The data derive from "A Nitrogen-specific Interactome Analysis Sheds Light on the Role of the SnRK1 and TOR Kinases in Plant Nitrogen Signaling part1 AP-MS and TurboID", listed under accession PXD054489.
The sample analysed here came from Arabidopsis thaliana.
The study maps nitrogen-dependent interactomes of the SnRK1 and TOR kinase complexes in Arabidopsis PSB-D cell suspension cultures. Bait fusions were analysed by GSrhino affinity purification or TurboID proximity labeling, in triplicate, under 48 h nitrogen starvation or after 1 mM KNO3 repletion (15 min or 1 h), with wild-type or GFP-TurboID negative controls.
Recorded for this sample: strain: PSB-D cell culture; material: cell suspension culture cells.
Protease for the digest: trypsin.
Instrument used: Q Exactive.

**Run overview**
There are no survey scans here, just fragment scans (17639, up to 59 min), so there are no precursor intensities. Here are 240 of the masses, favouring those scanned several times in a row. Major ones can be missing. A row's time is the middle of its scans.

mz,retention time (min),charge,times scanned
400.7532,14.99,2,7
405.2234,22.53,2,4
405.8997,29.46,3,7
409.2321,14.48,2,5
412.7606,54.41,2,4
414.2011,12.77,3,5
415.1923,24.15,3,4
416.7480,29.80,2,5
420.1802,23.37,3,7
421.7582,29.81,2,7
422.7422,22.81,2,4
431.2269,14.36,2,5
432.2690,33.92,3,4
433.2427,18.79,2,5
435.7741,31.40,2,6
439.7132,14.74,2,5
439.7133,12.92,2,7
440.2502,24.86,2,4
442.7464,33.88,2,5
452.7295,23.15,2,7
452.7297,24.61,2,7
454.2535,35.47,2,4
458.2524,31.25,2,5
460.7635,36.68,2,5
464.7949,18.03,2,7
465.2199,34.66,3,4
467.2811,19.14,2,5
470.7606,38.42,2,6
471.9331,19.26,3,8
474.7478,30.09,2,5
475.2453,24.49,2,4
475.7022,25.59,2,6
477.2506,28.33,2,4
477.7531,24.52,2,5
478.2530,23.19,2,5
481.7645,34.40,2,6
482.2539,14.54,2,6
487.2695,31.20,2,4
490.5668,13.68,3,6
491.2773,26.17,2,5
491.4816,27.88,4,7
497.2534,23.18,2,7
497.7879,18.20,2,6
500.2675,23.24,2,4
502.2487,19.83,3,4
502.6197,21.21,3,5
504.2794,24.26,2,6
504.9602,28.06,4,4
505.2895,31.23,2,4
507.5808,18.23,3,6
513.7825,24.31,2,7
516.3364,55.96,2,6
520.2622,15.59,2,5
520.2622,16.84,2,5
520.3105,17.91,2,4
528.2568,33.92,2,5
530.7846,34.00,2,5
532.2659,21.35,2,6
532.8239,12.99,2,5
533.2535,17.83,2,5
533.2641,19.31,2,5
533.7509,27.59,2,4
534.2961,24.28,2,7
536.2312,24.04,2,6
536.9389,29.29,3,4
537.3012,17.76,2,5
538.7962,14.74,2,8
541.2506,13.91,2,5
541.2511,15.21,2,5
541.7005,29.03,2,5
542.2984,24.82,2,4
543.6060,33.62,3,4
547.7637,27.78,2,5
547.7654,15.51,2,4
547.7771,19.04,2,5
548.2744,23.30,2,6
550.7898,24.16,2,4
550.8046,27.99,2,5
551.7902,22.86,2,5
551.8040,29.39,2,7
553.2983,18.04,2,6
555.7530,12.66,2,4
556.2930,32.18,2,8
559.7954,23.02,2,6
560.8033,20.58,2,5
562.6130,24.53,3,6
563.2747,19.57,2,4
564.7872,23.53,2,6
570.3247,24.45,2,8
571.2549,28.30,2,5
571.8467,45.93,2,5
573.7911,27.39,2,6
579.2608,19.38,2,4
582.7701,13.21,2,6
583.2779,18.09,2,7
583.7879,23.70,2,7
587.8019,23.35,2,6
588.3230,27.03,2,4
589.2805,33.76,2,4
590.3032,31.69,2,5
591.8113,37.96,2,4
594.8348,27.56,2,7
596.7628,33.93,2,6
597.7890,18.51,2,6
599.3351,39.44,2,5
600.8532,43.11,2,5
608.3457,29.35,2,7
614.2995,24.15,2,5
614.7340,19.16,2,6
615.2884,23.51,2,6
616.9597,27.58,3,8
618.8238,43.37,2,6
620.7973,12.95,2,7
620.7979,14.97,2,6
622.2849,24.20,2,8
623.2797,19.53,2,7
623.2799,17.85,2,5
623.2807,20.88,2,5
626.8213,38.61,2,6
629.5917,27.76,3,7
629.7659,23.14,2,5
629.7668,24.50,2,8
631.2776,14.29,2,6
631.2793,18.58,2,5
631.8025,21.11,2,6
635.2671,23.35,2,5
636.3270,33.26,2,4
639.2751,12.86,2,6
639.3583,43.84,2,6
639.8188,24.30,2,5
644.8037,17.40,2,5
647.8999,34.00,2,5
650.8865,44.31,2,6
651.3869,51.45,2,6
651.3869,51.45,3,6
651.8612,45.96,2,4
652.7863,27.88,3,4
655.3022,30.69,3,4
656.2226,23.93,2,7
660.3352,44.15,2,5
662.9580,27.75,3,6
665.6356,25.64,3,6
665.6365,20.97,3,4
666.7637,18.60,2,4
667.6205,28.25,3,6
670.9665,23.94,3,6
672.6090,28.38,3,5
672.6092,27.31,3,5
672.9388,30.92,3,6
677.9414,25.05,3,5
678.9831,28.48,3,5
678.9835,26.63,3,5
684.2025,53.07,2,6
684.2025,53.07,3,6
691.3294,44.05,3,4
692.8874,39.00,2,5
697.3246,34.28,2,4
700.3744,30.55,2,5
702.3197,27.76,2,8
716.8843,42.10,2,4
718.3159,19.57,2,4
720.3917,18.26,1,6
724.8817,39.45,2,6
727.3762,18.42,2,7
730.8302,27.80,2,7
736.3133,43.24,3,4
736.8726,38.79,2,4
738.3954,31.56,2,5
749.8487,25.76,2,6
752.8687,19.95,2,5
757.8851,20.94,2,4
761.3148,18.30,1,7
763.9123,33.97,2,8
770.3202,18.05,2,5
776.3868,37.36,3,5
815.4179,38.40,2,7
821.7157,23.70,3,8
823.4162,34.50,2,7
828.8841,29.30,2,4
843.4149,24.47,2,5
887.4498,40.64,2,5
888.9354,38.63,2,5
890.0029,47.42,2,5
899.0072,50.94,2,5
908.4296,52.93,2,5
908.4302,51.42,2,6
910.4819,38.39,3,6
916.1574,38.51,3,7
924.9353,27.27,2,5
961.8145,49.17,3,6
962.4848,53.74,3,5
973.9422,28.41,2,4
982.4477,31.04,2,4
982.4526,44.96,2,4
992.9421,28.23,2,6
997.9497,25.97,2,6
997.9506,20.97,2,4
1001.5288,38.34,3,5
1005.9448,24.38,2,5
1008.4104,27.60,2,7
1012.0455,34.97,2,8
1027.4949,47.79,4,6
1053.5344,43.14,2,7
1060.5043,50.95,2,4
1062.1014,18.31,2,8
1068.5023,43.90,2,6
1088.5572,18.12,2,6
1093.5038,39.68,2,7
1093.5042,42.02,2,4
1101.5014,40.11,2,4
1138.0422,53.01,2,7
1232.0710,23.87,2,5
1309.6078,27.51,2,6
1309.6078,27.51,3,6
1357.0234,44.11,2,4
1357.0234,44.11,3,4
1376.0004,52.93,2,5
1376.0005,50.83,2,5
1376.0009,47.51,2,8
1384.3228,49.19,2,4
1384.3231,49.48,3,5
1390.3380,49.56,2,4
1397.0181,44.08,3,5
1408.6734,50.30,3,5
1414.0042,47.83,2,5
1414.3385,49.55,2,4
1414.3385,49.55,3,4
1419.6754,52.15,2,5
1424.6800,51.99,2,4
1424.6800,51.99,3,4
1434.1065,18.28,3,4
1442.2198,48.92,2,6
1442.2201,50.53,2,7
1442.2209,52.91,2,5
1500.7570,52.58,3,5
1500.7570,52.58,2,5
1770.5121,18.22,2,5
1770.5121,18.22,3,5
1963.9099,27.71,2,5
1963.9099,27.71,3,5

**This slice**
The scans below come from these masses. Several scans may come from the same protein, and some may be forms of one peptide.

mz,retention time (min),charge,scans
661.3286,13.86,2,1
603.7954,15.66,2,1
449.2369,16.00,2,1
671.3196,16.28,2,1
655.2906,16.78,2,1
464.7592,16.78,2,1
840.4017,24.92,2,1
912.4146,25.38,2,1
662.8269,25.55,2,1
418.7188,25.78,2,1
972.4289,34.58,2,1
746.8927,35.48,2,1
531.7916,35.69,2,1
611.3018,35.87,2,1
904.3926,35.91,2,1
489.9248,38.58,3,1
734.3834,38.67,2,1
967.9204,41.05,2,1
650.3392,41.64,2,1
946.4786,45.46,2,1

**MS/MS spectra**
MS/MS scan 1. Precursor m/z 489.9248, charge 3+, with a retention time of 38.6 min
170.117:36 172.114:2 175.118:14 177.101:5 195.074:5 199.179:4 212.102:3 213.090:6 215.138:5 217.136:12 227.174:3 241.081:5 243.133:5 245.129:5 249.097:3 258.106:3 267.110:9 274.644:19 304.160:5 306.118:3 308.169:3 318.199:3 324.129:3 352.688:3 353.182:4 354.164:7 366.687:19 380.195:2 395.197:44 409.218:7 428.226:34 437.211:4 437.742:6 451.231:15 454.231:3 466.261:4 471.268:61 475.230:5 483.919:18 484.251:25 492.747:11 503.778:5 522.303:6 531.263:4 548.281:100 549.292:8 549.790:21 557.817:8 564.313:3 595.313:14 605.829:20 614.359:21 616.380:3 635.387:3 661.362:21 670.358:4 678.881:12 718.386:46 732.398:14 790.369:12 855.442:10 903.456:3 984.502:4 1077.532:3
Candidate peptides:
- QELLEHGLPFER 0.99
Source protein: GYF domain-containing protein (C24_LOCUS2709, A0A5S9W2N9)
Peaks accounted for:
170.117 36 ?
172.114 2 ?
175.118 14 y1
177.101 5 ?
195.074 5 ?
199.179 4 int(LL-CO)
212.102 3 ?
213.090 6 ?
215.138 5 int(EL-CO)
217.136 12 ?
227.174 3 int(LL)
241.081 5 b2-NH3
243.133 5 int(EL)
245.129 5 int(PF)
249.097 3 int(EH-H2O)
258.106 3 b2
267.110 9 int(EH)
274.644 19 y4 2+
304.160 5 y2
306.118 3 int(EHG-H2O)
308.169 3 int(HGL)
318.199 3 ?
324.129 3 int(EHG)
352.688 3 ?
353.182 4 b3-H2O
354.164 7 b3-NH3
366.687 19 b6-H2O 2+
380.195 2 int(LEH)
395.197 44 b7-H2O 2+
409.218 7 ?
428.226 34 y7 2+
437.211 4 int(LEHG)
437.742 6 ?
451.231 15 y3
454.231 3 ?
466.261 4 b4-H2O
471.268 61 ?
475.230 5 ?
483.919 18 p-H2O 3+
484.251 25 p-NH3 3+
492.747 11 y8 2+
503.778 5 ?
522.303 6 ?
531.263 4 y4-NH3
548.281 100 y4
549.292 8 y9 2+
549.790 21 ?
557.817 8 ?
564.313 3 ?
595.313 14 b5-H2O
605.829 20 y10 2+
614.359 21 ?
616.380 3 ?
635.387 3 ?
661.362 21 y5
670.358 4 y11 2+
678.881 12 ?
718.386 46 y6
732.398 14 ?
790.369 12 b7-NH3
855.442 10 y7
903.456 3 b8-NH3
984.502 4 y8
1077.532 3 ?

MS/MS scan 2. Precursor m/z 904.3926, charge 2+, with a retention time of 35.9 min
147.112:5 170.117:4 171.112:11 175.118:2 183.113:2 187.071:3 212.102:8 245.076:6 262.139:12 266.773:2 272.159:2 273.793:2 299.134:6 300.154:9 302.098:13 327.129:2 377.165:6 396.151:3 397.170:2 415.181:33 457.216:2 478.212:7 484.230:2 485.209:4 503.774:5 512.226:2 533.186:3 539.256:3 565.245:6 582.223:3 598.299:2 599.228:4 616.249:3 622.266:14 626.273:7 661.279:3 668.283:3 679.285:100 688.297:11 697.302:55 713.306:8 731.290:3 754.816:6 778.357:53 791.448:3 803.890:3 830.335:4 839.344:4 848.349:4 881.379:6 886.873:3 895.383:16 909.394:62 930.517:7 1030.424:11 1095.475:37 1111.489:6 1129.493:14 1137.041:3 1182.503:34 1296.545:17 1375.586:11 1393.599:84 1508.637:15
Candidate peptides:
- LGEDPNSWMVGGSTDDK 0.99
Source protein: GYF domain-containing protein (C24_LOCUS2709, A0A5S9W2N9)
Peaks accounted for:
147.112 5 y1
170.117 4 ?
171.112 11 b2
175.118 2 ?
183.113 2 ?
187.071 3 int(GE)
212.102 8 int(PN)
245.076 6 int(ED)
262.139 12 y2
266.773 2 ?
272.159 2 a3
273.793 2 ?
299.134 6 int(PNS)
300.154 9 b3
302.098 13 int(GED)
327.129 2 int(DPN)
377.165 6 y3
396.151 3 ?
397.170 2 b4-H2O
415.181 33 b4
457.216 2 ?
478.212 7 y4
484.230 2 ?
485.209 4 int(PNSW)
503.774 5 ?
512.226 2 ?
533.186 3 ?
539.256 3 ?
565.245 6 y5
582.223 3 ?
598.299 2 ?
599.228 4 ?
616.249 3 int(PNSWM)
622.266 14 y6
626.273 7 b6
661.279 3 y7-H2O
668.283 3 ?
679.285 100 y7
688.297 11 y13-H2O 2+
697.302 55 y13 2+
713.306 8 b7
731.290 3 ?
754.816 6 y14 2+
778.357 53 y8
791.448 3 ?
803.890 3 ?
830.335 4 ?
839.344 4 ?
848.349 4 ?
881.379 6 b8-H2O
886.873 3 ?
895.383 16 p-H2O 2+
909.394 62 y9
930.517 7 ?
1030.424 11 b9
1095.475 37 y10
1111.489 6 b10-H2O
1129.493 14 b10
1137.041 3 ?
1182.503 34 y11
1296.545 17 y12
1375.586 11 y13-H2O
1393.599 84 y13
1508.637 15 y14

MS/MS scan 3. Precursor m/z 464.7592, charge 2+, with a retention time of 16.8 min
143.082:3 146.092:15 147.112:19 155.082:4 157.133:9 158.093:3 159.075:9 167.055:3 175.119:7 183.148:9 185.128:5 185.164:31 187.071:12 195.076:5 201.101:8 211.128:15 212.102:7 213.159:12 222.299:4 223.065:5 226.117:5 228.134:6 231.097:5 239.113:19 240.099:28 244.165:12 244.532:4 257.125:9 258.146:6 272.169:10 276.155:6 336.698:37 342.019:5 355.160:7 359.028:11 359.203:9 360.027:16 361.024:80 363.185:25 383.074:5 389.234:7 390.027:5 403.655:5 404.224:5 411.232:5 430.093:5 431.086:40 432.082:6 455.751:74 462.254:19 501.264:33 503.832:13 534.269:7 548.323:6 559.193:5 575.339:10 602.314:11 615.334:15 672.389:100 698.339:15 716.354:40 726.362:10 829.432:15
Candidate peptides:
- QQPLVSEK 0.99
Source protein: hypothetical protein (AT9943_LOCUS7896, A0A7G2E9L3)
Peaks accounted for:
143.082 3 ?
146.092 15 ?
147.112 19 y1
155.082 4 ?
157.133 9 ?
158.093 3 ?
159.075 9 ?
167.055 3 ?
175.119 7 ?
183.148 9 ?
185.128 5 ?
185.164 31 ?
187.071 12 ?
195.076 5 ?
201.101 8 ?
211.128 15 ?
212.102 7 ?
213.159 12 ?
222.299 4 ?
223.065 5 ?
226.117 5 ?
228.134 6 ?
231.097 5 ?
239.113 19 b2-H2O
240.099 28 b2-NH3
244.165 12 ?
244.532 4 ?
257.125 9 b2
258.146 6 y2-H2O
272.169 10 ?
276.155 6 y2
336.698 37 y6 2+
342.019 5 ?
355.160 7 ?
359.028 11 ?
359.203 9 ?
360.027 16 ?
361.024 80 ?
363.185 25 y3
383.074 5 ?
389.234 7 ?
390.027 5 ?
403.655 5 ?
404.224 5 ?
411.232 5 ?
430.093 5 ?
431.086 40 ?
432.082 6 ?
455.751 74 p-H2O 2+
462.254 19 y4
501.264 33 ?
503.832 13 ?
534.269 7 ?
548.323 6 b5-H2O
559.193 5 ?
575.339 10 y5
602.314 11 ?
615.334 15 ?
672.389 100 y6
698.339 15 ?
716.354 40 ?
726.362 10 ?
829.432 15 ?

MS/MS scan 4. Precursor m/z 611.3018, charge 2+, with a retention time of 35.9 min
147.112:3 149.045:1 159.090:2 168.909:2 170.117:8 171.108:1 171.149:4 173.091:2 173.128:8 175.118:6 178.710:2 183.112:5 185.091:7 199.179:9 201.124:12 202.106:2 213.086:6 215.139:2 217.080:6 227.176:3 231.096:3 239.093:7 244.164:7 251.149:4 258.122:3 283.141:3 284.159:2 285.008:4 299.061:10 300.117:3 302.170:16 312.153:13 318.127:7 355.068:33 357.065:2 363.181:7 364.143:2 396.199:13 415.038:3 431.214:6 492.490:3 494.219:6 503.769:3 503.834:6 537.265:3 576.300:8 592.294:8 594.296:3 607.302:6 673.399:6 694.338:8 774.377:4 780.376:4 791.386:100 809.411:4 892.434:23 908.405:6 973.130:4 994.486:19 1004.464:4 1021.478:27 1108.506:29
Candidate peptides:
- LSETPSLMGMR 0.99
Source protein: hypothetical protein (AT9943_LOCUS7896, A0A7G2E9L3)
Peaks accounted for:
147.112 3 ?
149.045 1 ?
159.090 2 ?
168.909 2 ?
170.117 8 ?
171.108 1 ?
171.149 4 ?
173.091 2 ?
173.128 8 a2
175.118 6 y1
178.710 2 ?
183.112 5 b2-H2O
185.091 7 int(PS)
199.179 9 ?
201.124 12 b2
202.106 2 ?
213.086 6 int(ET-H2O)
215.139 2 ?
217.080 6 int(SE)
227.176 3 ?
231.096 3 int(ET)
239.093 7 ?
244.164 7 ?
251.149 4 ?
258.122 3 ?
283.141 3 ?
284.159 2 ?
285.008 4 ?
299.061 10 ?
300.117 3 int(SET-H2O)
302.170 16 a3
312.153 13 b3-H2O
318.127 7 int(SET)
355.068 33 ?
357.065 2 ?
363.181 7 y3
364.143 2 ?
396.199 13 y7 2+
415.038 3 ?
431.214 6 b4
492.490 3 ?
494.219 6 y4
503.769 3 ?
503.834 6 ?
537.265 3 ?
576.300 8 ?
592.294 8 ?
594.296 3 ?
607.302 6 y5
673.399 6 ?
694.338 8 y6
774.377 4 ?
780.376 4 ?
791.386 100 y7
809.411 4 ?
892.434 23 y8
908.405 6 ?
973.130 4 ?
994.486 19 ?
1004.464 4 y9-NH3
1021.478 27 y9
1108.506 29 y10

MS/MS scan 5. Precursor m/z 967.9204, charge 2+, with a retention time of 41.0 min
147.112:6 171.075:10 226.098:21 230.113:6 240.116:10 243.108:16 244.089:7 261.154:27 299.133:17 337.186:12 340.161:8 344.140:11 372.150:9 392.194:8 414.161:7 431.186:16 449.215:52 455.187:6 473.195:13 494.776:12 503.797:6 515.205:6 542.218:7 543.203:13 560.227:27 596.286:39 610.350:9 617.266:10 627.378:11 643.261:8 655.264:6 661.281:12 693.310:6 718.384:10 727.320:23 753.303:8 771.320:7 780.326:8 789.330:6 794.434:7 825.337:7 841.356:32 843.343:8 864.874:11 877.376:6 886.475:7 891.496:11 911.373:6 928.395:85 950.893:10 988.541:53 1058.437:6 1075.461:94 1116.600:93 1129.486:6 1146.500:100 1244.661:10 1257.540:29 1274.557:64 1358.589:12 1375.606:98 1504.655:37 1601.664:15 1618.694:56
Candidate peptides:
- STQNETQAFSNMFGMNK 0.99
Source protein: GYF domain-containing protein (C24_LOCUS2709, A0A5S9W2N9)
Peaks accounted for:
147.112 6 y1
171.075 10 b2-H2O
226.098 21 ?
230.113 6 int(TQ)
240.116 10 ?
243.108 16 int(QN)
244.089 7 int(NE)
261.154 27 y2
299.133 17 b3-H2O
337.186 12 ?
340.161 8 ?
344.140 11 ?
372.150 9 int(QNE)
392.194 8 y3
414.161 7 b4-NH3
431.186 16 b4
449.215 52 y4
455.187 6 ?
473.195 13 int(TQNE)
494.776 12 ?
503.797 6 ?
515.205 6 ?
542.218 7 b5-H2O
543.203 13 b5-NH3
560.227 27 b5
596.286 39 y5
610.350 9 ?
617.266 10 ?
627.378 11 ?
643.261 8 b6-H2O
655.264 6 ?
661.281 12 b6
693.310 6 ?
718.384 10 ?
727.320 23 y6
753.303 8 ?
771.320 7 b7-H2O
780.326 8 ?
789.330 6 b7
794.434 7 ?
825.337 7 ?
841.356 32 y7
843.343 8 b8-NH3
864.874 11 y15-H2O 2+
877.376 6 ?
886.475 7 ?
891.496 11 ?
911.373 6 y8-NH3
928.395 85 y8
950.893 10 ?
988.541 53 ?
1058.437 6 y9-NH3
1075.461 94 y9
1116.600 93 ?
1129.486 6 y10-NH3
1146.500 100 y10
1244.661 10 ?
1257.540 29 y11-NH3
1274.557 64 y11
1358.589 12 y12-NH3
1375.606 98 y12
1504.655 37 y13
1601.664 15 y14-NH3
1618.694 56 y14

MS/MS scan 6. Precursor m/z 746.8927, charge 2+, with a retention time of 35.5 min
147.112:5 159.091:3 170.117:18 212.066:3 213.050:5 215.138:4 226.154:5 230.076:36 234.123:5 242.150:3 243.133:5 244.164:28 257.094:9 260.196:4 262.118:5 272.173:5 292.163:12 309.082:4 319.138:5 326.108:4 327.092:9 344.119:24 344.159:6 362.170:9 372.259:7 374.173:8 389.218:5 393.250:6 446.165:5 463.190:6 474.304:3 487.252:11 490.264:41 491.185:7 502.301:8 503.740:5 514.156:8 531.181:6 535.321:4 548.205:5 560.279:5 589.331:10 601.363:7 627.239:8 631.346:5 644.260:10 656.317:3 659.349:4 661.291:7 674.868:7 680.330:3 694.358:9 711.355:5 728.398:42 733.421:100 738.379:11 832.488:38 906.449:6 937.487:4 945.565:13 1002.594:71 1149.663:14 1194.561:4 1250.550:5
Candidate peptides:
- DNNFGLVPTYKPK 0.99
Source protein: hypothetical protein (AT9943_LOCUS7896, A0A7G2E9L3)
Peaks accounted for:
147.112 5 y1
159.091 3 ?
170.117 18 ?
212.066 3 b2-H2O
213.050 5 b2-NH3
215.138 4 ?
226.154 5 y2-H2O
230.076 36 b2
234.123 5 int(NF-CO)
242.150 3 ?
243.133 5 ?
244.164 28 y2
257.094 9 ?
260.196 4 ?
262.118 5 int(NF)
272.173 5 ?
292.163 12 int(YK)
309.082 4 ?
319.138 5 int(NFG)
326.108 4 b3-H2O
327.092 9 b3-NH3
344.119 24 b3
344.159 6 int(PTY-H2O)
362.170 9 int(PTY)
372.259 7 y3
374.173 8 ?
389.218 5 int(YKP)
393.250 6 ?
446.165 5 ?
463.190 6 a4
474.304 3 ?
487.252 11 ?
490.264 41 int(PTYK)
491.185 7 b4
502.301 8 ?
503.740 5 ?
514.156 8 ?
531.181 6 b5-NH3
535.321 4 y4
548.205 5 b5
560.279 5 ?
589.331 10 ?
601.363 7 ?
627.239 8 ?
631.346 5 ?
644.260 10 b6-NH3
656.317 3 ?
659.349 4 ?
661.291 7 b6
674.868 7 ?
680.330 3 ?
694.358 9 ?
711.355 5 ?
728.398 42 ?
733.421 100 y6
738.379 11 p-NH3 2+
832.488 38 y7
906.449 6 ?
937.487 4 ?
945.565 13 y8
1002.594 71 y9
1149.663 14 y10
1194.561 4 ?
1250.550 5 ?

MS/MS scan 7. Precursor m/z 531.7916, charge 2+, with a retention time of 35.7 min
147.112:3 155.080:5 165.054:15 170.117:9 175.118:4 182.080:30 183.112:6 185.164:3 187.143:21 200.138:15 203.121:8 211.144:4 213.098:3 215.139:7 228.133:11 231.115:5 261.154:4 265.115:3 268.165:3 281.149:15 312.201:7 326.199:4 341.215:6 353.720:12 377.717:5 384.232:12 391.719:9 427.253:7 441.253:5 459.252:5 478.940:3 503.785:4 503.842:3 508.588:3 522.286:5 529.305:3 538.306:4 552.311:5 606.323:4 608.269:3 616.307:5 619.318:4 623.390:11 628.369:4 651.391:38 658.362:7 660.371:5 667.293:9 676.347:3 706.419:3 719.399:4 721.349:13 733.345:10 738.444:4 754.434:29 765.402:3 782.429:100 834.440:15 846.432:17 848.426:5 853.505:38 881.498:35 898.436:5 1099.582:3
Candidate peptides:
- LNRPGIMVY 0.99
Source protein: Dihydroxy-acid dehydratase, chloroplastic (DHAD, Q9LIR4)
Peaks accounted for:
147.112 3 ?
155.080 5 int(PG)
165.054 15 ?
170.117 9 ?
175.118 4 ?
182.080 30 y1
183.112 6 ?
185.164 3 ?
187.143 21 ?
200.138 15 a2
203.121 8 int(MV-CO)
211.144 4 ?
213.098 3 ?
215.139 7 ?
228.133 11 b2
231.115 5 int(MV)
261.154 4 ?
265.115 3 ?
268.165 3 int(PGI)
281.149 15 y2
312.201 7 ?
326.199 4 b6 2+
341.215 6 ?
353.720 12 ?
377.717 5 ?
384.232 12 b3
391.719 9 b7 2+
427.253 7 ?
441.253 5 b8 2+
459.252 5 ?
478.940 3 ?
503.785 4 ?
503.842 3 ?
508.588 3 ?
522.286 5 ?
529.305 3 ?
538.306 4 b5
552.311 5 ?
606.323 4 ?
608.269 3 ?
616.307 5 ?
619.318 4 ?
623.390 11 ?
628.369 4 ?
651.391 38 b6
658.362 7 ?
660.371 5 ?
667.293 9 ?
676.347 3 ?
706.419 3 ?
719.399 4 ?
721.349 13 ?
733.345 10 ?
738.444 4 ?
754.434 29 a7
765.402 3 b7-NH3
782.429 100 b7
834.440 15 ?
846.432 17 ?
848.426 5 ?
853.505 38 a8
881.498 35 b8
898.436 5 ?
1099.582 3 ?

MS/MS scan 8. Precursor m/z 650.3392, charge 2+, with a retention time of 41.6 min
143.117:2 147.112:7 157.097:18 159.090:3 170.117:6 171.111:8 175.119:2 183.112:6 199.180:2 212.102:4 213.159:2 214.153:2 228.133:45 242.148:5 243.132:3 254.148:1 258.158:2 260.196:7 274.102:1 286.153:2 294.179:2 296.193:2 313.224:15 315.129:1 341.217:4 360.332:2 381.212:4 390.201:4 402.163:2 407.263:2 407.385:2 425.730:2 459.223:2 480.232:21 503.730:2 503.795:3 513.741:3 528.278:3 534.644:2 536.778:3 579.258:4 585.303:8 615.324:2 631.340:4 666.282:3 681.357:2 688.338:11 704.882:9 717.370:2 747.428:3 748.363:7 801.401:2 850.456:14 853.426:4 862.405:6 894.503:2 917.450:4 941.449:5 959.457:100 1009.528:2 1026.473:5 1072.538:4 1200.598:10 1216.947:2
Candidate peptides:
- VGALPNYGFSFK 0.99
Source protein: Protein WVD2-like 5 (WDL5, Q94C48)
Peaks accounted for:
143.117 2 ?
147.112 7 y1
157.097 18 b2
159.090 3 ?
170.117 6 ?
171.111 8 ?
175.119 2 ?
183.112 6 ?
199.180 2 ?
212.102 4 int(PN)
213.159 2 ?
214.153 2 ?
228.133 45 b3
242.148 5 int(GAL)
243.132 3 ?
254.148 1 ?
258.158 2 ?
260.196 7 ?
274.102 1 ?
286.153 2 ?
294.179 2 y2
296.193 2 ?
313.224 15 a4
315.129 1 ?
341.217 4 b4
360.332 2 ?
381.212 4 y3
390.201 4 ?
402.163 2 ?
407.263 2 ?
407.385 2 ?
425.730 2 ?
459.223 2 ?
480.232 21 y8 2+
503.730 2 ?
503.795 3 ?
513.741 3 ?
528.278 3 y4
534.644 2 ?
536.778 3 y9 2+
579.258 4 ?
585.303 8 y5
615.324 2 ?
631.340 4 ?
666.282 3 int(PNYGFS)
681.357 2 ?
688.338 11 ?
704.882 9 ?
717.370 2 ?
747.428 3 ?
748.363 7 y6
801.401 2 ?
850.456 14 ?
853.426 4 ?
862.405 6 y7
894.503 2 ?
917.450 4 ?
941.449 5 y8-H2O
959.457 100 y8
1009.528 2 ?
1026.473 5 ?
1072.538 4 y9
1200.598 10 y11
1216.947 2 ?

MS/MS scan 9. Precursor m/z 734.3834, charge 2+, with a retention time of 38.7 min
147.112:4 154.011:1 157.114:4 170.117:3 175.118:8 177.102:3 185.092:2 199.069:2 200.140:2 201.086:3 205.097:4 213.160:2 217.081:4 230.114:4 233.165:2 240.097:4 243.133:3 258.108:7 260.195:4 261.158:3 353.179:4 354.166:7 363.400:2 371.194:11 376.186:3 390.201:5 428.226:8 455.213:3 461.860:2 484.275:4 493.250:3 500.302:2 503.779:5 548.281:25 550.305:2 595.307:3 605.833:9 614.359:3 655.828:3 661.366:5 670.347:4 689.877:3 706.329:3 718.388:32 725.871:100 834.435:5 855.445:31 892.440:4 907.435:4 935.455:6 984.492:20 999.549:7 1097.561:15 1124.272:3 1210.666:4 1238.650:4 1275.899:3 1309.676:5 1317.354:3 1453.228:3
Same neutral mass as scan 1, in a different charge state and at about the same time. Shared peaks include that scan's y4, y5, y6, y7, y7 2+, y8, y10 2+ and y11 2+.
Candidate peptides:
- QELLEHGLPFER 0.99
Source protein: GYF domain-containing protein (C24_LOCUS2709, A0A5S9W2N9)
Peaks accounted for:
147.112 4 ?
154.011 1 ?
157.114 4 ?
170.117 3 ?
175.118 8 y1
177.102 3 ?
185.092 2 ?
199.069 2 ?
200.140 2 ?
201.086 3 ?
205.097 4 ?
213.160 2 ?
217.081 4 ?
230.114 4 a2
233.165 2 ?
240.097 4 b2-H2O
243.133 3 int(EL)
258.108 7 b2
260.195 4 ?
261.158 3 ?
353.179 4 b3-H2O
354.166 7 b3-NH3
363.400 2 ?
371.194 11 b3
376.186 3 ?
390.201 5 ?
428.226 8 y7 2+
455.213 3 ?
461.860 2 ?
484.275 4 b4
493.250 3 ?
500.302 2 ?
503.779 5 ?
548.281 25 y4
550.305 2 ?
595.307 3 b5-H2O
605.833 9 y10 2+
614.359 3 ?
655.828 3 ?
661.366 5 y5
670.347 4 y11 2+
689.877 3 ?
706.329 3 ?
718.388 32 y6
725.871 100 p-NH3 2+
834.435 5 ?
855.445 31 y7
892.440 4 ?
907.435 4 ?
935.455 6 ?
984.492 20 y8
999.549 7 ?
1097.561 15 y9
1124.272 3 ?
1210.666 4 y10
1238.650 4 ?
1275.899 3 ?
1309.676 5 ?
1317.354 3 ?
1453.228 3 ?

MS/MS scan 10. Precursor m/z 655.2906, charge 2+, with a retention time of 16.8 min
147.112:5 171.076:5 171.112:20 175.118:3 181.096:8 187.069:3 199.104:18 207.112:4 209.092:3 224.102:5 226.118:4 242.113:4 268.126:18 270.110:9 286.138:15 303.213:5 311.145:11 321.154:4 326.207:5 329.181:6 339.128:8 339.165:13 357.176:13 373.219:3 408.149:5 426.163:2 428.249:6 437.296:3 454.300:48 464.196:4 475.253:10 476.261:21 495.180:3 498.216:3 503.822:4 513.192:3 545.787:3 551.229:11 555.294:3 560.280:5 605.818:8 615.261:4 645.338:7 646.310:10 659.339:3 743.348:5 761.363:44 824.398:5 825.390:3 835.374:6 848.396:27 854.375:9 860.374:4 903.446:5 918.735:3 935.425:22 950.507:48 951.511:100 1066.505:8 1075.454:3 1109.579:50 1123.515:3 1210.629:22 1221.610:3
Candidate peptides:
- EGTSSSPLSDSDK 0.99
Source protein: hypothetical protein (AT9943_LOCUS158, A0A7G2DSC2)
Peaks accounted for:
147.112 5 y1
171.076 5 ?
171.112 20 ?
175.118 3 ?
181.096 8 ?
187.069 3 b2
199.104 18 ?
207.112 4 ?
209.092 3 ?
224.102 5 ?
226.118 4 ?
242.113 4 ?
268.126 18 ?
270.110 9 b3-H2O
286.138 15 ?
303.213 5 ?
311.145 11 ?
321.154 4 ?
326.207 5 ?
329.181 6 ?
339.128 8 ?
339.165 13 ?
357.176 13 ?
373.219 3 ?
408.149 5 ?
426.163 2 ?
428.249 6 ?
437.296 3 ?
454.300 48 ?
464.196 4 y4
475.253 10 ?
476.261 21 ?
495.180 3 ?
498.216 3 ?
503.822 4 ?
513.192 3 ?
545.787 3 ?
551.229 11 y5
555.294 3 ?
560.280 5 ?
605.818 8 ?
615.261 4 ?
645.338 7 ?
646.310 10 ?
659.339 3 ?
743.348 5 y7-H2O
761.363 44 y7
824.398 5 ?
825.390 3 ?
835.374 6 ?
848.396 27 y8
854.375 9 ?
860.374 4 ?
903.446 5 ?
918.735 3 ?
935.425 22 y9
950.507 48 ?
951.511 100 ?
1066.505 8 ?
1075.454 3 ?
1109.579 50 ?
1123.515 3 y11
1210.629 22 ?
1221.610 3 ?

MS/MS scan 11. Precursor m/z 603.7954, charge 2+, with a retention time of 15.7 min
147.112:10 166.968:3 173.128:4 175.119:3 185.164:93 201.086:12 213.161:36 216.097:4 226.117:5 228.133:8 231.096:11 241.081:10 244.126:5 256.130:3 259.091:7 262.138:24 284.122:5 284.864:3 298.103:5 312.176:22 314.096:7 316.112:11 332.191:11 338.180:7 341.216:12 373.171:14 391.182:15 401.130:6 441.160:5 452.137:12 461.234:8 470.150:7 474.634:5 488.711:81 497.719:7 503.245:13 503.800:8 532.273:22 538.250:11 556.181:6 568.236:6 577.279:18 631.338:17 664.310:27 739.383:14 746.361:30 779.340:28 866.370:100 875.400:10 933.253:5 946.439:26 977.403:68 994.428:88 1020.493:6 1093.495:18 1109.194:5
Candidate peptides:
- LVQSDSSVEDK 0.99
Source protein: hypothetical protein (AT9943_LOCUS158, A0A7G2DSC2)
Peaks accounted for:
147.112 10 y1
166.968 3 ?
173.128 4 ?
175.119 3 ?
185.164 93 a2
201.086 12 ?
213.161 36 b2
216.097 4 int(QS)
226.117 5 ?
228.133 8 int(VQ)
231.096 11 ?
241.081 10 ?
244.126 5 y2-H2O
256.130 3 ?
259.091 7 ?
262.138 24 y2
284.122 5 ?
284.864 3 ?
298.103 5 ?
312.176 22 ?
314.096 7 ?
316.112 11 ?
332.191 11 ?
338.180 7 ?
341.216 12 b3
373.171 14 y3-H2O
391.182 15 y3
401.130 6 ?
441.160 5 ?
452.137 12 ?
461.234 8 ?
470.150 7 ?
474.634 5 ?
488.711 81 y9-H2O 2+
497.719 7 y9 2+
503.245 13 ?
503.800 8 ?
532.273 22 ?
538.250 11 y10-H2O 2+
556.181 6 ?
568.236 6 ?
577.279 18 y5
631.338 17 ?
664.310 27 y6
739.383 14 ?
746.361 30 ?
779.340 28 y7
866.370 100 y8
875.400 10 ?
933.253 5 ?
946.439 26 ?
977.403 68 y9-NH3
994.428 88 y9
1020.493 6 ?
1093.495 18 y10
1109.194 5 ?
Further peaks fit a co-eluting peptide: EEAEDVAEANK (2+), giving b2 259.091, y3 332.191, y4 461.234, y5 532.273, y6 631.338, y7 746.361, y9 946.439

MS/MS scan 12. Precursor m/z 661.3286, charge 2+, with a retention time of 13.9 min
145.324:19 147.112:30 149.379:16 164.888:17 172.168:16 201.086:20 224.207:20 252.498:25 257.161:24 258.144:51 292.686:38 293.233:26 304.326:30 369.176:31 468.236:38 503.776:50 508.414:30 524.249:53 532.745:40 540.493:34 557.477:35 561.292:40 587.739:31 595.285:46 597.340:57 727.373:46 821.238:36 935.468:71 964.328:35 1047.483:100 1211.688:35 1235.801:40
Candidate peptides:
- AESVHAHISDQK 0.99
Source protein: GYF domain-containing protein (C24_LOCUS2709, A0A5S9W2N9)
Peaks accounted for:
145.324 19 ?
147.112 30 y1
149.379 16 ?
164.888 17 ?
172.168 16 ?
201.086 20 b2
224.207 20 ?
252.498 25 ?
257.161 24 y2-H2O
258.144 51 y2-NH3
292.686 38 ?
293.233 26 ?
304.326 30 ?
369.176 31 b4-H2O
468.236 38 y8 2+
503.776 50 ?
508.414 30 ?
524.249 53 b5
532.745 40 ?
540.493 34 ?
557.477 35 ?
561.292 40 y10 2+
587.739 31 ?
595.285 46 b6
597.340 57 ?
727.373 46 y6
821.238 36 ?
935.468 71 y8
964.328 35 ?
1047.483 100 b10
1211.688 35 ?
1235.801 40 ?

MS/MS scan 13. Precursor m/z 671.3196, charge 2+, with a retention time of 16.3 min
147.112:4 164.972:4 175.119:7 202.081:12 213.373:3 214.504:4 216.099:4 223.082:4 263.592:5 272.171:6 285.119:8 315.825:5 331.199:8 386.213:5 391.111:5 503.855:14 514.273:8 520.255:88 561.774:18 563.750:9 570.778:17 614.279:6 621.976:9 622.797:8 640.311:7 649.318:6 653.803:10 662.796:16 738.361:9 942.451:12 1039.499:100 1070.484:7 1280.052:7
Candidate peptides:
- NSTPGFSHQNPR 0.99
Source protein: GYF domain-containing protein (C24_LOCUS2709, A0A5S9W2N9)
Peaks accounted for:
147.112 4 ?
164.972 4 ?
175.119 7 y1
202.081 12 b2
213.373 3 ?
214.504 4 ?
216.099 4 ?
223.082 4 ?
263.592 5 ?
272.171 6 y2
285.119 8 b3-H2O
315.825 5 ?
331.199 8 ?
386.213 5 y3
391.111 5 ?
503.855 14 ?
514.273 8 y4
520.255 88 y9 2+
561.774 18 y10-H2O 2+
563.750 9 ?
570.778 17 y10 2+
614.279 6 ?
621.976 9 ?
622.797 8 ?
640.311 7 ?
649.318 6 ?
653.803 10 ?
662.796 16 p-NH3 2+
738.361 9 y6
942.451 12 y8
1039.499 100 y9
1070.484 7 ?
1280.052 7 ?

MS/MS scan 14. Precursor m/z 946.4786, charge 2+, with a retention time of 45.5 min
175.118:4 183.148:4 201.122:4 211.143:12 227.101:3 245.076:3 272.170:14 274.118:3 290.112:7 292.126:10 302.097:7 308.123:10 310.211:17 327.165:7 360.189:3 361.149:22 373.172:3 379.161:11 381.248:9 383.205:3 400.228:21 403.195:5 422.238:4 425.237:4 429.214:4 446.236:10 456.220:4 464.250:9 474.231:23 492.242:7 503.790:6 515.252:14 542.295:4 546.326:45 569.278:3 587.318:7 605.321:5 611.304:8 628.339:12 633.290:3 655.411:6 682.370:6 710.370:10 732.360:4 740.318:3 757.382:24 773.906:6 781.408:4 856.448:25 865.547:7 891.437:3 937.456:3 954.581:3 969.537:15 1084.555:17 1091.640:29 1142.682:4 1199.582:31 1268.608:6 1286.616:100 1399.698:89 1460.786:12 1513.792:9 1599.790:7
Candidate peptides: none found

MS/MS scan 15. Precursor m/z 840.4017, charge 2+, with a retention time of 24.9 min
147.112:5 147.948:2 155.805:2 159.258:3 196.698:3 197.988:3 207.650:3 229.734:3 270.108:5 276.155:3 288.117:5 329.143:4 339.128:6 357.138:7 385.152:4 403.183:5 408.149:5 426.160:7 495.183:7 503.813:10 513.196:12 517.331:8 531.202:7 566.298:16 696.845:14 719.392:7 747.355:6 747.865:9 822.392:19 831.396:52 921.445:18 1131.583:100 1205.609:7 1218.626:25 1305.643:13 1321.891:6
Against scan 10, this peptide measures about 370.22 Da heavier. The peaks in common include scan 10's y1. Shifted by that mass: scan 10's y5 to 921.445 (y8 here), y7 to 1131.583 (y10 here), y8 to 1218.626 (y11 here), y9 to 1305.643 (y12 here).
Candidate peptides:
- EGTSSSPLSDSDKLEK 0.99
Source protein: hypothetical protein (AT9943_LOCUS158, A0A7G2DSC2)
Peaks accounted for:
147.112 5 y1
147.948 2 ?
155.805 2 ?
159.258 3 ?
196.698 3 ?
197.988 3 ?
207.650 3 ?
229.734 3 ?
270.108 5 b3-H2O
276.155 3 y2
288.117 5 b3
329.143 4 ?
339.128 6 ?
357.138 7 b4-H2O
385.152 4 ?
403.183 5 int(LSDS)
408.149 5 ?
426.160 7 ?
495.183 7 ?
503.813 10 ?
513.196 12 ?
517.331 8 y4
531.202 7 b6-H2O
566.298 16 y10 2+
696.845 14 y13 2+
719.392 7 y6
747.355 6 y14 2+
747.865 9 ?
822.392 19 ?
831.396 52 p-H2O 2+
921.445 18 y8
1131.583 100 y10
1205.609 7 ?
1218.626 25 y11
1305.643 13 y12
1321.891 6 ?

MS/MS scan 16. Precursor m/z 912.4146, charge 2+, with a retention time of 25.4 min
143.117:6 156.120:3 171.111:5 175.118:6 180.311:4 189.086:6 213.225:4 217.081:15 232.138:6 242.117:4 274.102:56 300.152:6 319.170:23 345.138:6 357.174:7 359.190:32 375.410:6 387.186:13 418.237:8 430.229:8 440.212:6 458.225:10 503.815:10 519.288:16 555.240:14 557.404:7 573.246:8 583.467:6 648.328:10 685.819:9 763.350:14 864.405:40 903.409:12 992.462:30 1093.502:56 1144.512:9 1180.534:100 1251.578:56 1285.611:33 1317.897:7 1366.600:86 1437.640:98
Candidate peptides:
- SEGLADASTQTDETVSGR 0.99
Source protein: hypothetical protein (AT9943_LOCUS7896, A0A7G2E9L3)
Peaks accounted for:
143.117 6 int(GL-CO)
156.120 3 ?
171.111 5 int(GL)
175.118 6 y1
180.311 4 ?
189.086 6 a2
213.225 4 ?
217.081 15 b2
232.138 6 y2
242.117 4 ?
274.102 56 b3
300.152 6 int(EGL)
319.170 23 y3
345.138 6 int(QTD)
357.174 7 int(GLAD)
359.190 32 a4
375.410 6 ?
387.186 13 b4
418.237 8 y4
430.229 8 a5
440.212 6 b5-H2O
458.225 10 b5
503.815 10 ?
519.288 16 y5
555.240 14 b6-H2O
557.404 7 ?
573.246 8 b6
583.467 6 ?
648.328 10 y6
685.819 9 ?
763.350 14 y7
864.405 40 y8
903.409 12 p-H2O 2+
992.462 30 y9
1093.502 56 y10
1144.512 9 ?
1180.534 100 y11
1251.578 56 y12
1285.611 33 ?
1317.897 7 ?
1366.600 86 y13
1437.640 98 y14

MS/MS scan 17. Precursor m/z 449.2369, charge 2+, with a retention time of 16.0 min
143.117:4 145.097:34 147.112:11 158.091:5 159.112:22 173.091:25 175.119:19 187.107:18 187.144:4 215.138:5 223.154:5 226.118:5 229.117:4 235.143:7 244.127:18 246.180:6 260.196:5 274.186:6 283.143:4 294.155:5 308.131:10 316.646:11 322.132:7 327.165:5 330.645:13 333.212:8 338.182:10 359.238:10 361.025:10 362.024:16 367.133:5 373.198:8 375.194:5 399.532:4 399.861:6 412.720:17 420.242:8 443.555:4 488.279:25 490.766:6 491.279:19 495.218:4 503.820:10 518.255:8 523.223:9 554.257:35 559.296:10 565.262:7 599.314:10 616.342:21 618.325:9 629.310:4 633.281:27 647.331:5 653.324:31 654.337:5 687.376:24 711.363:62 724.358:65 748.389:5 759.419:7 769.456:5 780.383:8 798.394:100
Candidate peptides:
- VSGYASSVK 0.99
Source protein: GYF domain-containing protein (C24_LOCUS2709, A0A5S9W2N9)
Peaks accounted for:
143.117 4 ?
145.097 34 ?
147.112 11 y1
158.091 5 ?
159.112 22 a2
173.091 25 ?
175.119 19 ?
187.107 18 b2
187.144 4 ?
215.138 5 ?
223.154 5 ?
226.118 5 b3-H2O
229.117 4 ?
235.143 7 ?
244.127 18 b3
246.180 6 y2
260.196 5 ?
274.186 6 ?
283.143 4 ?
294.155 5 ?
308.131 10 ?
316.646 11 ?
322.132 7 ?
327.165 5 ?
330.645 13 ?
333.212 8 y3
338.182 10 ?
359.238 10 ?
361.025 10 ?
362.024 16 ?
367.133 5 ?
373.198 8 ?
375.194 5 ?
399.532 4 ?
399.861 6 ?
412.720 17 ?
420.242 8 y4
443.555 4 ?
488.279 25 ?
490.766 6 ?
491.279 19 y5
495.218 4 ?
503.820 10 ?
518.255 8 ?
523.223 9 ?
554.257 35 ?
559.296 10 ?
565.262 7 b6
599.314 10 ?
616.342 21 ?
618.325 9 ?
629.310 4 ?
633.281 27 ?
647.331 5 ?
653.324 31 ?
654.337 5 y6
687.376 24 ?
711.363 62 y7
724.358 65 ?
748.389 5 ?
759.419 7 ?
769.456 5 ?
780.383 8 y8-H2O
798.394 100 y8
Further peaks fit a co-eluting peptide: DNHGVHAQEALR (3+), giving y1 175.119, y3 359.238, b3 367.133, y4 488.279, b5 523.223, y5 616.342, y6 687.376

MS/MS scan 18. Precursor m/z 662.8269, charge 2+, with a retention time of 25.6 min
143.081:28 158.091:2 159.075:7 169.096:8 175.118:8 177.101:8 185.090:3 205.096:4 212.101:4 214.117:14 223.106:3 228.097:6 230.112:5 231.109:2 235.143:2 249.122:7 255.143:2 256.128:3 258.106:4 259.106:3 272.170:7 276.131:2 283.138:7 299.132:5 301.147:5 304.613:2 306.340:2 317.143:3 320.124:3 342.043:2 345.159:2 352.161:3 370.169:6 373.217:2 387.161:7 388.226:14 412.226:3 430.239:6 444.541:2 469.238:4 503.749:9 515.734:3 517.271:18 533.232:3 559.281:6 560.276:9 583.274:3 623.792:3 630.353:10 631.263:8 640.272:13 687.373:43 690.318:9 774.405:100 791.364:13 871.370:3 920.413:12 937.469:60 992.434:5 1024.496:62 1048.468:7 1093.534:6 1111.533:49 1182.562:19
Candidate peptides:
- AAASSYSGIEGGVR 0.99
Source protein: GYF domain-containing protein (C24_LOCUS2709, A0A5S9W2N9)
Peaks accounted for:
143.081 28 b2
158.091 2 y1-NH3
159.075 7 int(AS)
169.096 8 ?
175.118 8 y1
177.101 8 ?
185.090 3 ?
205.096 4 ?
212.101 4 int(AAS-H2O)
214.117 14 b3
223.106 3 ?
228.097 6 ?
230.112 5 int(AAS)
231.109 2 ?
235.143 2 ?
249.122 7 ?
255.143 2 ?
256.128 3 ?
258.106 4 ?
259.106 3 ?
272.170 7 ?
276.131 2 ?
283.138 7 b4-H2O
299.132 5 ?
301.147 5 b4
304.613 2 ?
306.340 2 ?
317.143 3 int(AASS)
320.124 3 ?
342.043 2 ?
345.159 2 ?
352.161 3 ?
370.169 6 b5-H2O
373.217 2 ?
387.161 7 ?
388.226 14 y4
412.226 3 ?
430.239 6 ?
444.541 2 ?
469.238 4 y9 2+
503.749 9 y10-H2O 2+
515.734 3 ?
517.271 18 y5
533.232 3 b6-H2O
559.281 6 ?
560.276 9 ?
583.274 3 y12-NH3 2+
623.792 3 ?
630.353 10 y6
631.263 8 ?
640.272 13 ?
687.373 43 y7
690.318 9 ?
774.405 100 y8
791.364 13 ?
871.370 3 ?
920.413 12 ?
937.469 60 y9
992.434 5 ?
1024.496 62 y10
1048.468 7 ?
1093.534 6 ?
1111.533 49 y11
1182.562 19 y12

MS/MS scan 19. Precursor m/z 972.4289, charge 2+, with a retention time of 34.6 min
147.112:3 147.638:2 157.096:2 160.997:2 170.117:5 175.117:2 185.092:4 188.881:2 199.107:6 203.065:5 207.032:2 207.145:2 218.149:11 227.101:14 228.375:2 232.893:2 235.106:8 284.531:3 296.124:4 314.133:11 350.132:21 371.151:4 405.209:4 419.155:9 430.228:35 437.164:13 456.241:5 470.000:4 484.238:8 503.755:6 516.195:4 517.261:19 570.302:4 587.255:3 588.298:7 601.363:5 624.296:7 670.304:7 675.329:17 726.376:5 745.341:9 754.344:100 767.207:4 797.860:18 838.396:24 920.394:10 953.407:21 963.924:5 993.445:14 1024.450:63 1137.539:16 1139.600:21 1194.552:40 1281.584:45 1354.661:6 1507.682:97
Candidate peptides:
- SDFSPESGIADYSASPDAK 0.99
Source protein: Nuclear pore complex protein NUP35 (NUP35, O04326)
Peaks accounted for:
147.112 3 y1
147.638 2 ?
157.096 2 int(SP-CO)
160.997 2 ?
170.117 5 ?
175.117 2 ?
185.092 4 int(SP)
188.881 2 ?
199.107 6 int(PE-CO)
203.065 5 b2
207.032 2 ?
207.145 2 ?
218.149 11 y2
227.101 14 int(PE)
228.375 2 ?
232.893 2 ?
235.106 8 int(FS)
284.531 3 ?
296.124 4 int(SPE-H2O)
314.133 11 int(SPE)
350.132 21 b3
371.151 4 ?
405.209 4 ?
419.155 9 b4-H2O
430.228 35 y4
437.164 13 b4
456.241 5 ?
470.000 4 ?
484.238 8 int(PESGI)
503.755 6 ?
516.195 4 ?
517.261 19 y5
570.302 4 ?
587.255 3 ?
588.298 7 y6
601.363 5 ?
624.296 7 ?
670.304 7 ?
675.329 17 y7
726.376 5 ?
745.341 9 y15-H2O 2+
754.344 100 y15 2+
767.207 4 ?
797.860 18 y16 2+
838.396 24 y8
920.394 10 b9
953.407 21 y9
963.924 5 p-NH3 2+
993.445 14 ?
1024.450 63 y10
1137.539 16 y11
1139.600 21 ?
1194.552 40 y12
1281.584 45 y13
1354.661 6 ?
1507.682 97 y15

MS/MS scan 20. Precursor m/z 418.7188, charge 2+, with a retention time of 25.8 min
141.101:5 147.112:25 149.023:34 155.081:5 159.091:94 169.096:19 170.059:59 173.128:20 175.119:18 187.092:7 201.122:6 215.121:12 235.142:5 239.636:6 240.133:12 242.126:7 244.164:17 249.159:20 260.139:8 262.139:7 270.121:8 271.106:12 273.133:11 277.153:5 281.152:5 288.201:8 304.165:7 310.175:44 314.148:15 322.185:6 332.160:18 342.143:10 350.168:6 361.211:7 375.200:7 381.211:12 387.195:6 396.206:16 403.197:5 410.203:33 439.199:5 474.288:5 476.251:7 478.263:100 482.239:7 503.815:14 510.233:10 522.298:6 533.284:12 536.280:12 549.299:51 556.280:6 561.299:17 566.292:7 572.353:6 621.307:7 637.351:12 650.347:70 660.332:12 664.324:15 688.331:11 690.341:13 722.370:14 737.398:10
Candidate peptides:
- WTAPAYK 0.99
Source protein: Dihydroxy-acid dehydratase, chloroplastic (DHAD, Q9LIR4)
Peaks accounted for:
141.101 5 int(AP-CO)
147.112 25 y1
149.023 34 ?
155.081 5 ?
159.091 94 immonium W
169.096 19 int(AP)
170.059 59 ?
173.128 20 ?
175.119 18 ?
187.092 7 ?
201.122 6 ?
215.121 12 ?
235.142 5 ?
239.636 6 y4 2+
240.133 12 int(APA)
242.126 7 ?
244.164 17 ?
249.159 20 ?
260.139 8 a2
262.139 7 ?
270.121 8 b2-H2O
271.106 12 ?
273.133 11 ?
277.153 5 ?
281.152 5 ?
288.201 8 ?
304.165 7 ?
310.175 44 y2
314.148 15 ?
322.185 6 ?
332.160 18 int(PAY)
342.143 10 ?
350.168 6 ?
361.211 7 ?
375.200 7 ?
381.211 12 y3
387.195 6 ?
396.206 16 ?
403.197 5 int(APAY)
410.203 33 p-NH3 2+
439.199 5 ?
474.288 5 ?
476.251 7 ?
478.263 100 y4
482.239 7 ?
503.815 14 ?
510.233 10 ?
522.298 6 ?
533.284 12 ?
536.280 12 ?
549.299 51 y5
556.280 6 ?
561.299 17 ?
566.292 7 ?
572.353 6 ?
621.307 7 ?
637.351 12 ?
650.347 70 y6
660.332 12 ?
664.324 15 ?
688.331 11 ?
690.341 13 ?
722.370 14 ?
737.398 10 ?

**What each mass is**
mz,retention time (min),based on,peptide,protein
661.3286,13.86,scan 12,AESVHAHISDQK,GYF domain-containing protein (A0A5S9W2N9)
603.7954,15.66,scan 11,LVQSDSSVEDK,hypothetical protein (A0A7G2DSC2)
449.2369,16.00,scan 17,VSGYASSVK,GYF domain-containing protein (A0A5S9W2N9)
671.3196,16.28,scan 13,NSTPGFSHQNPR,GYF domain-containing protein (A0A5S9W2N9)
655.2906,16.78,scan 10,EGTSSSPLSDSDK,hypothetical protein (A0A7G2DSC2)
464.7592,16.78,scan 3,QQPLVSEK,hypothetical protein (A0A7G2E9L3)
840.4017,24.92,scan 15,EGTSSSPLSDSDKLEK,hypothetical protein (A0A7G2DSC2)
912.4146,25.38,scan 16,SEGLADASTQTDETVSGR,hypothetical protein (A0A7G2E9L3)
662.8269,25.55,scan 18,AAASSYSGIEGGVR,GYF domain-containing protein (A0A5S9W2N9)
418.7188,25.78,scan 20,WTAPAYK,DHAD
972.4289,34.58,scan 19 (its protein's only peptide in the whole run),SDFSPESGIADYSASPDAK,NUP35 (rests on one peptide)
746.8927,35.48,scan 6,DNNFGLVPTYKPK,hypothetical protein (A0A7G2E9L3)
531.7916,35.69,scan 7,LNRPGIMVY,DHAD
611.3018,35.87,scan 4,LSETPSLMGMR,hypothetical protein (A0A7G2E9L3)
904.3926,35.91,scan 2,LGEDPNSWMVGGSTDDK,GYF domain-containing protein (A0A5S9W2N9)
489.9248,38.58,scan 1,QELLEHGLPFER,GYF domain-containing protein (A0A5S9W2N9)
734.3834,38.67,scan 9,QELLEHGLPFER,GYF domain-containing protein (A0A5S9W2N9)
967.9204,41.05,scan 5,STQNETQAFSNMFGMNK,GYF domain-containing protein (A0A5S9W2N9)
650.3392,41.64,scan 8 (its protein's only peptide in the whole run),VGALPNYGFSFK,WDL5 (rests on one peptide)
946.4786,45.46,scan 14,not assigned,-

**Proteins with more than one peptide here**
- Scans 1, 2, 5, 9, 12, 13, 17 and 18: 7 peptides of GYF domain-containing protein (C24_LOCUS2709, A0A5S9W2N9). These scans cover residues 535-546, 633-641, 1042-1053, 1089-1100, 1153-1169, 1268-1284 and 1397-1410 of its 1492 residues.
- Scans 3, 4, 6 and 16: 4 peptides of hypothetical protein (AT9943_LOCUS7896, A0A7G2E9L3). These scans cover residues 215-232, 349-361, 384-394 and 466-473 of its 540 residues.
- Scans 7 and 20: 2 peptides of Dihydroxy-acid dehydratase, chloroplastic (DHAD, Q9LIR4). These scans cover residues 187-195 and 578-584 of its 608 residues.
- Scans 10, 11 and 15: 3 peptides of hypothetical protein (AT9943_LOCUS158, A0A7G2DSC2). These scans cover residues 161-171 and 182-197 of its 221 residues.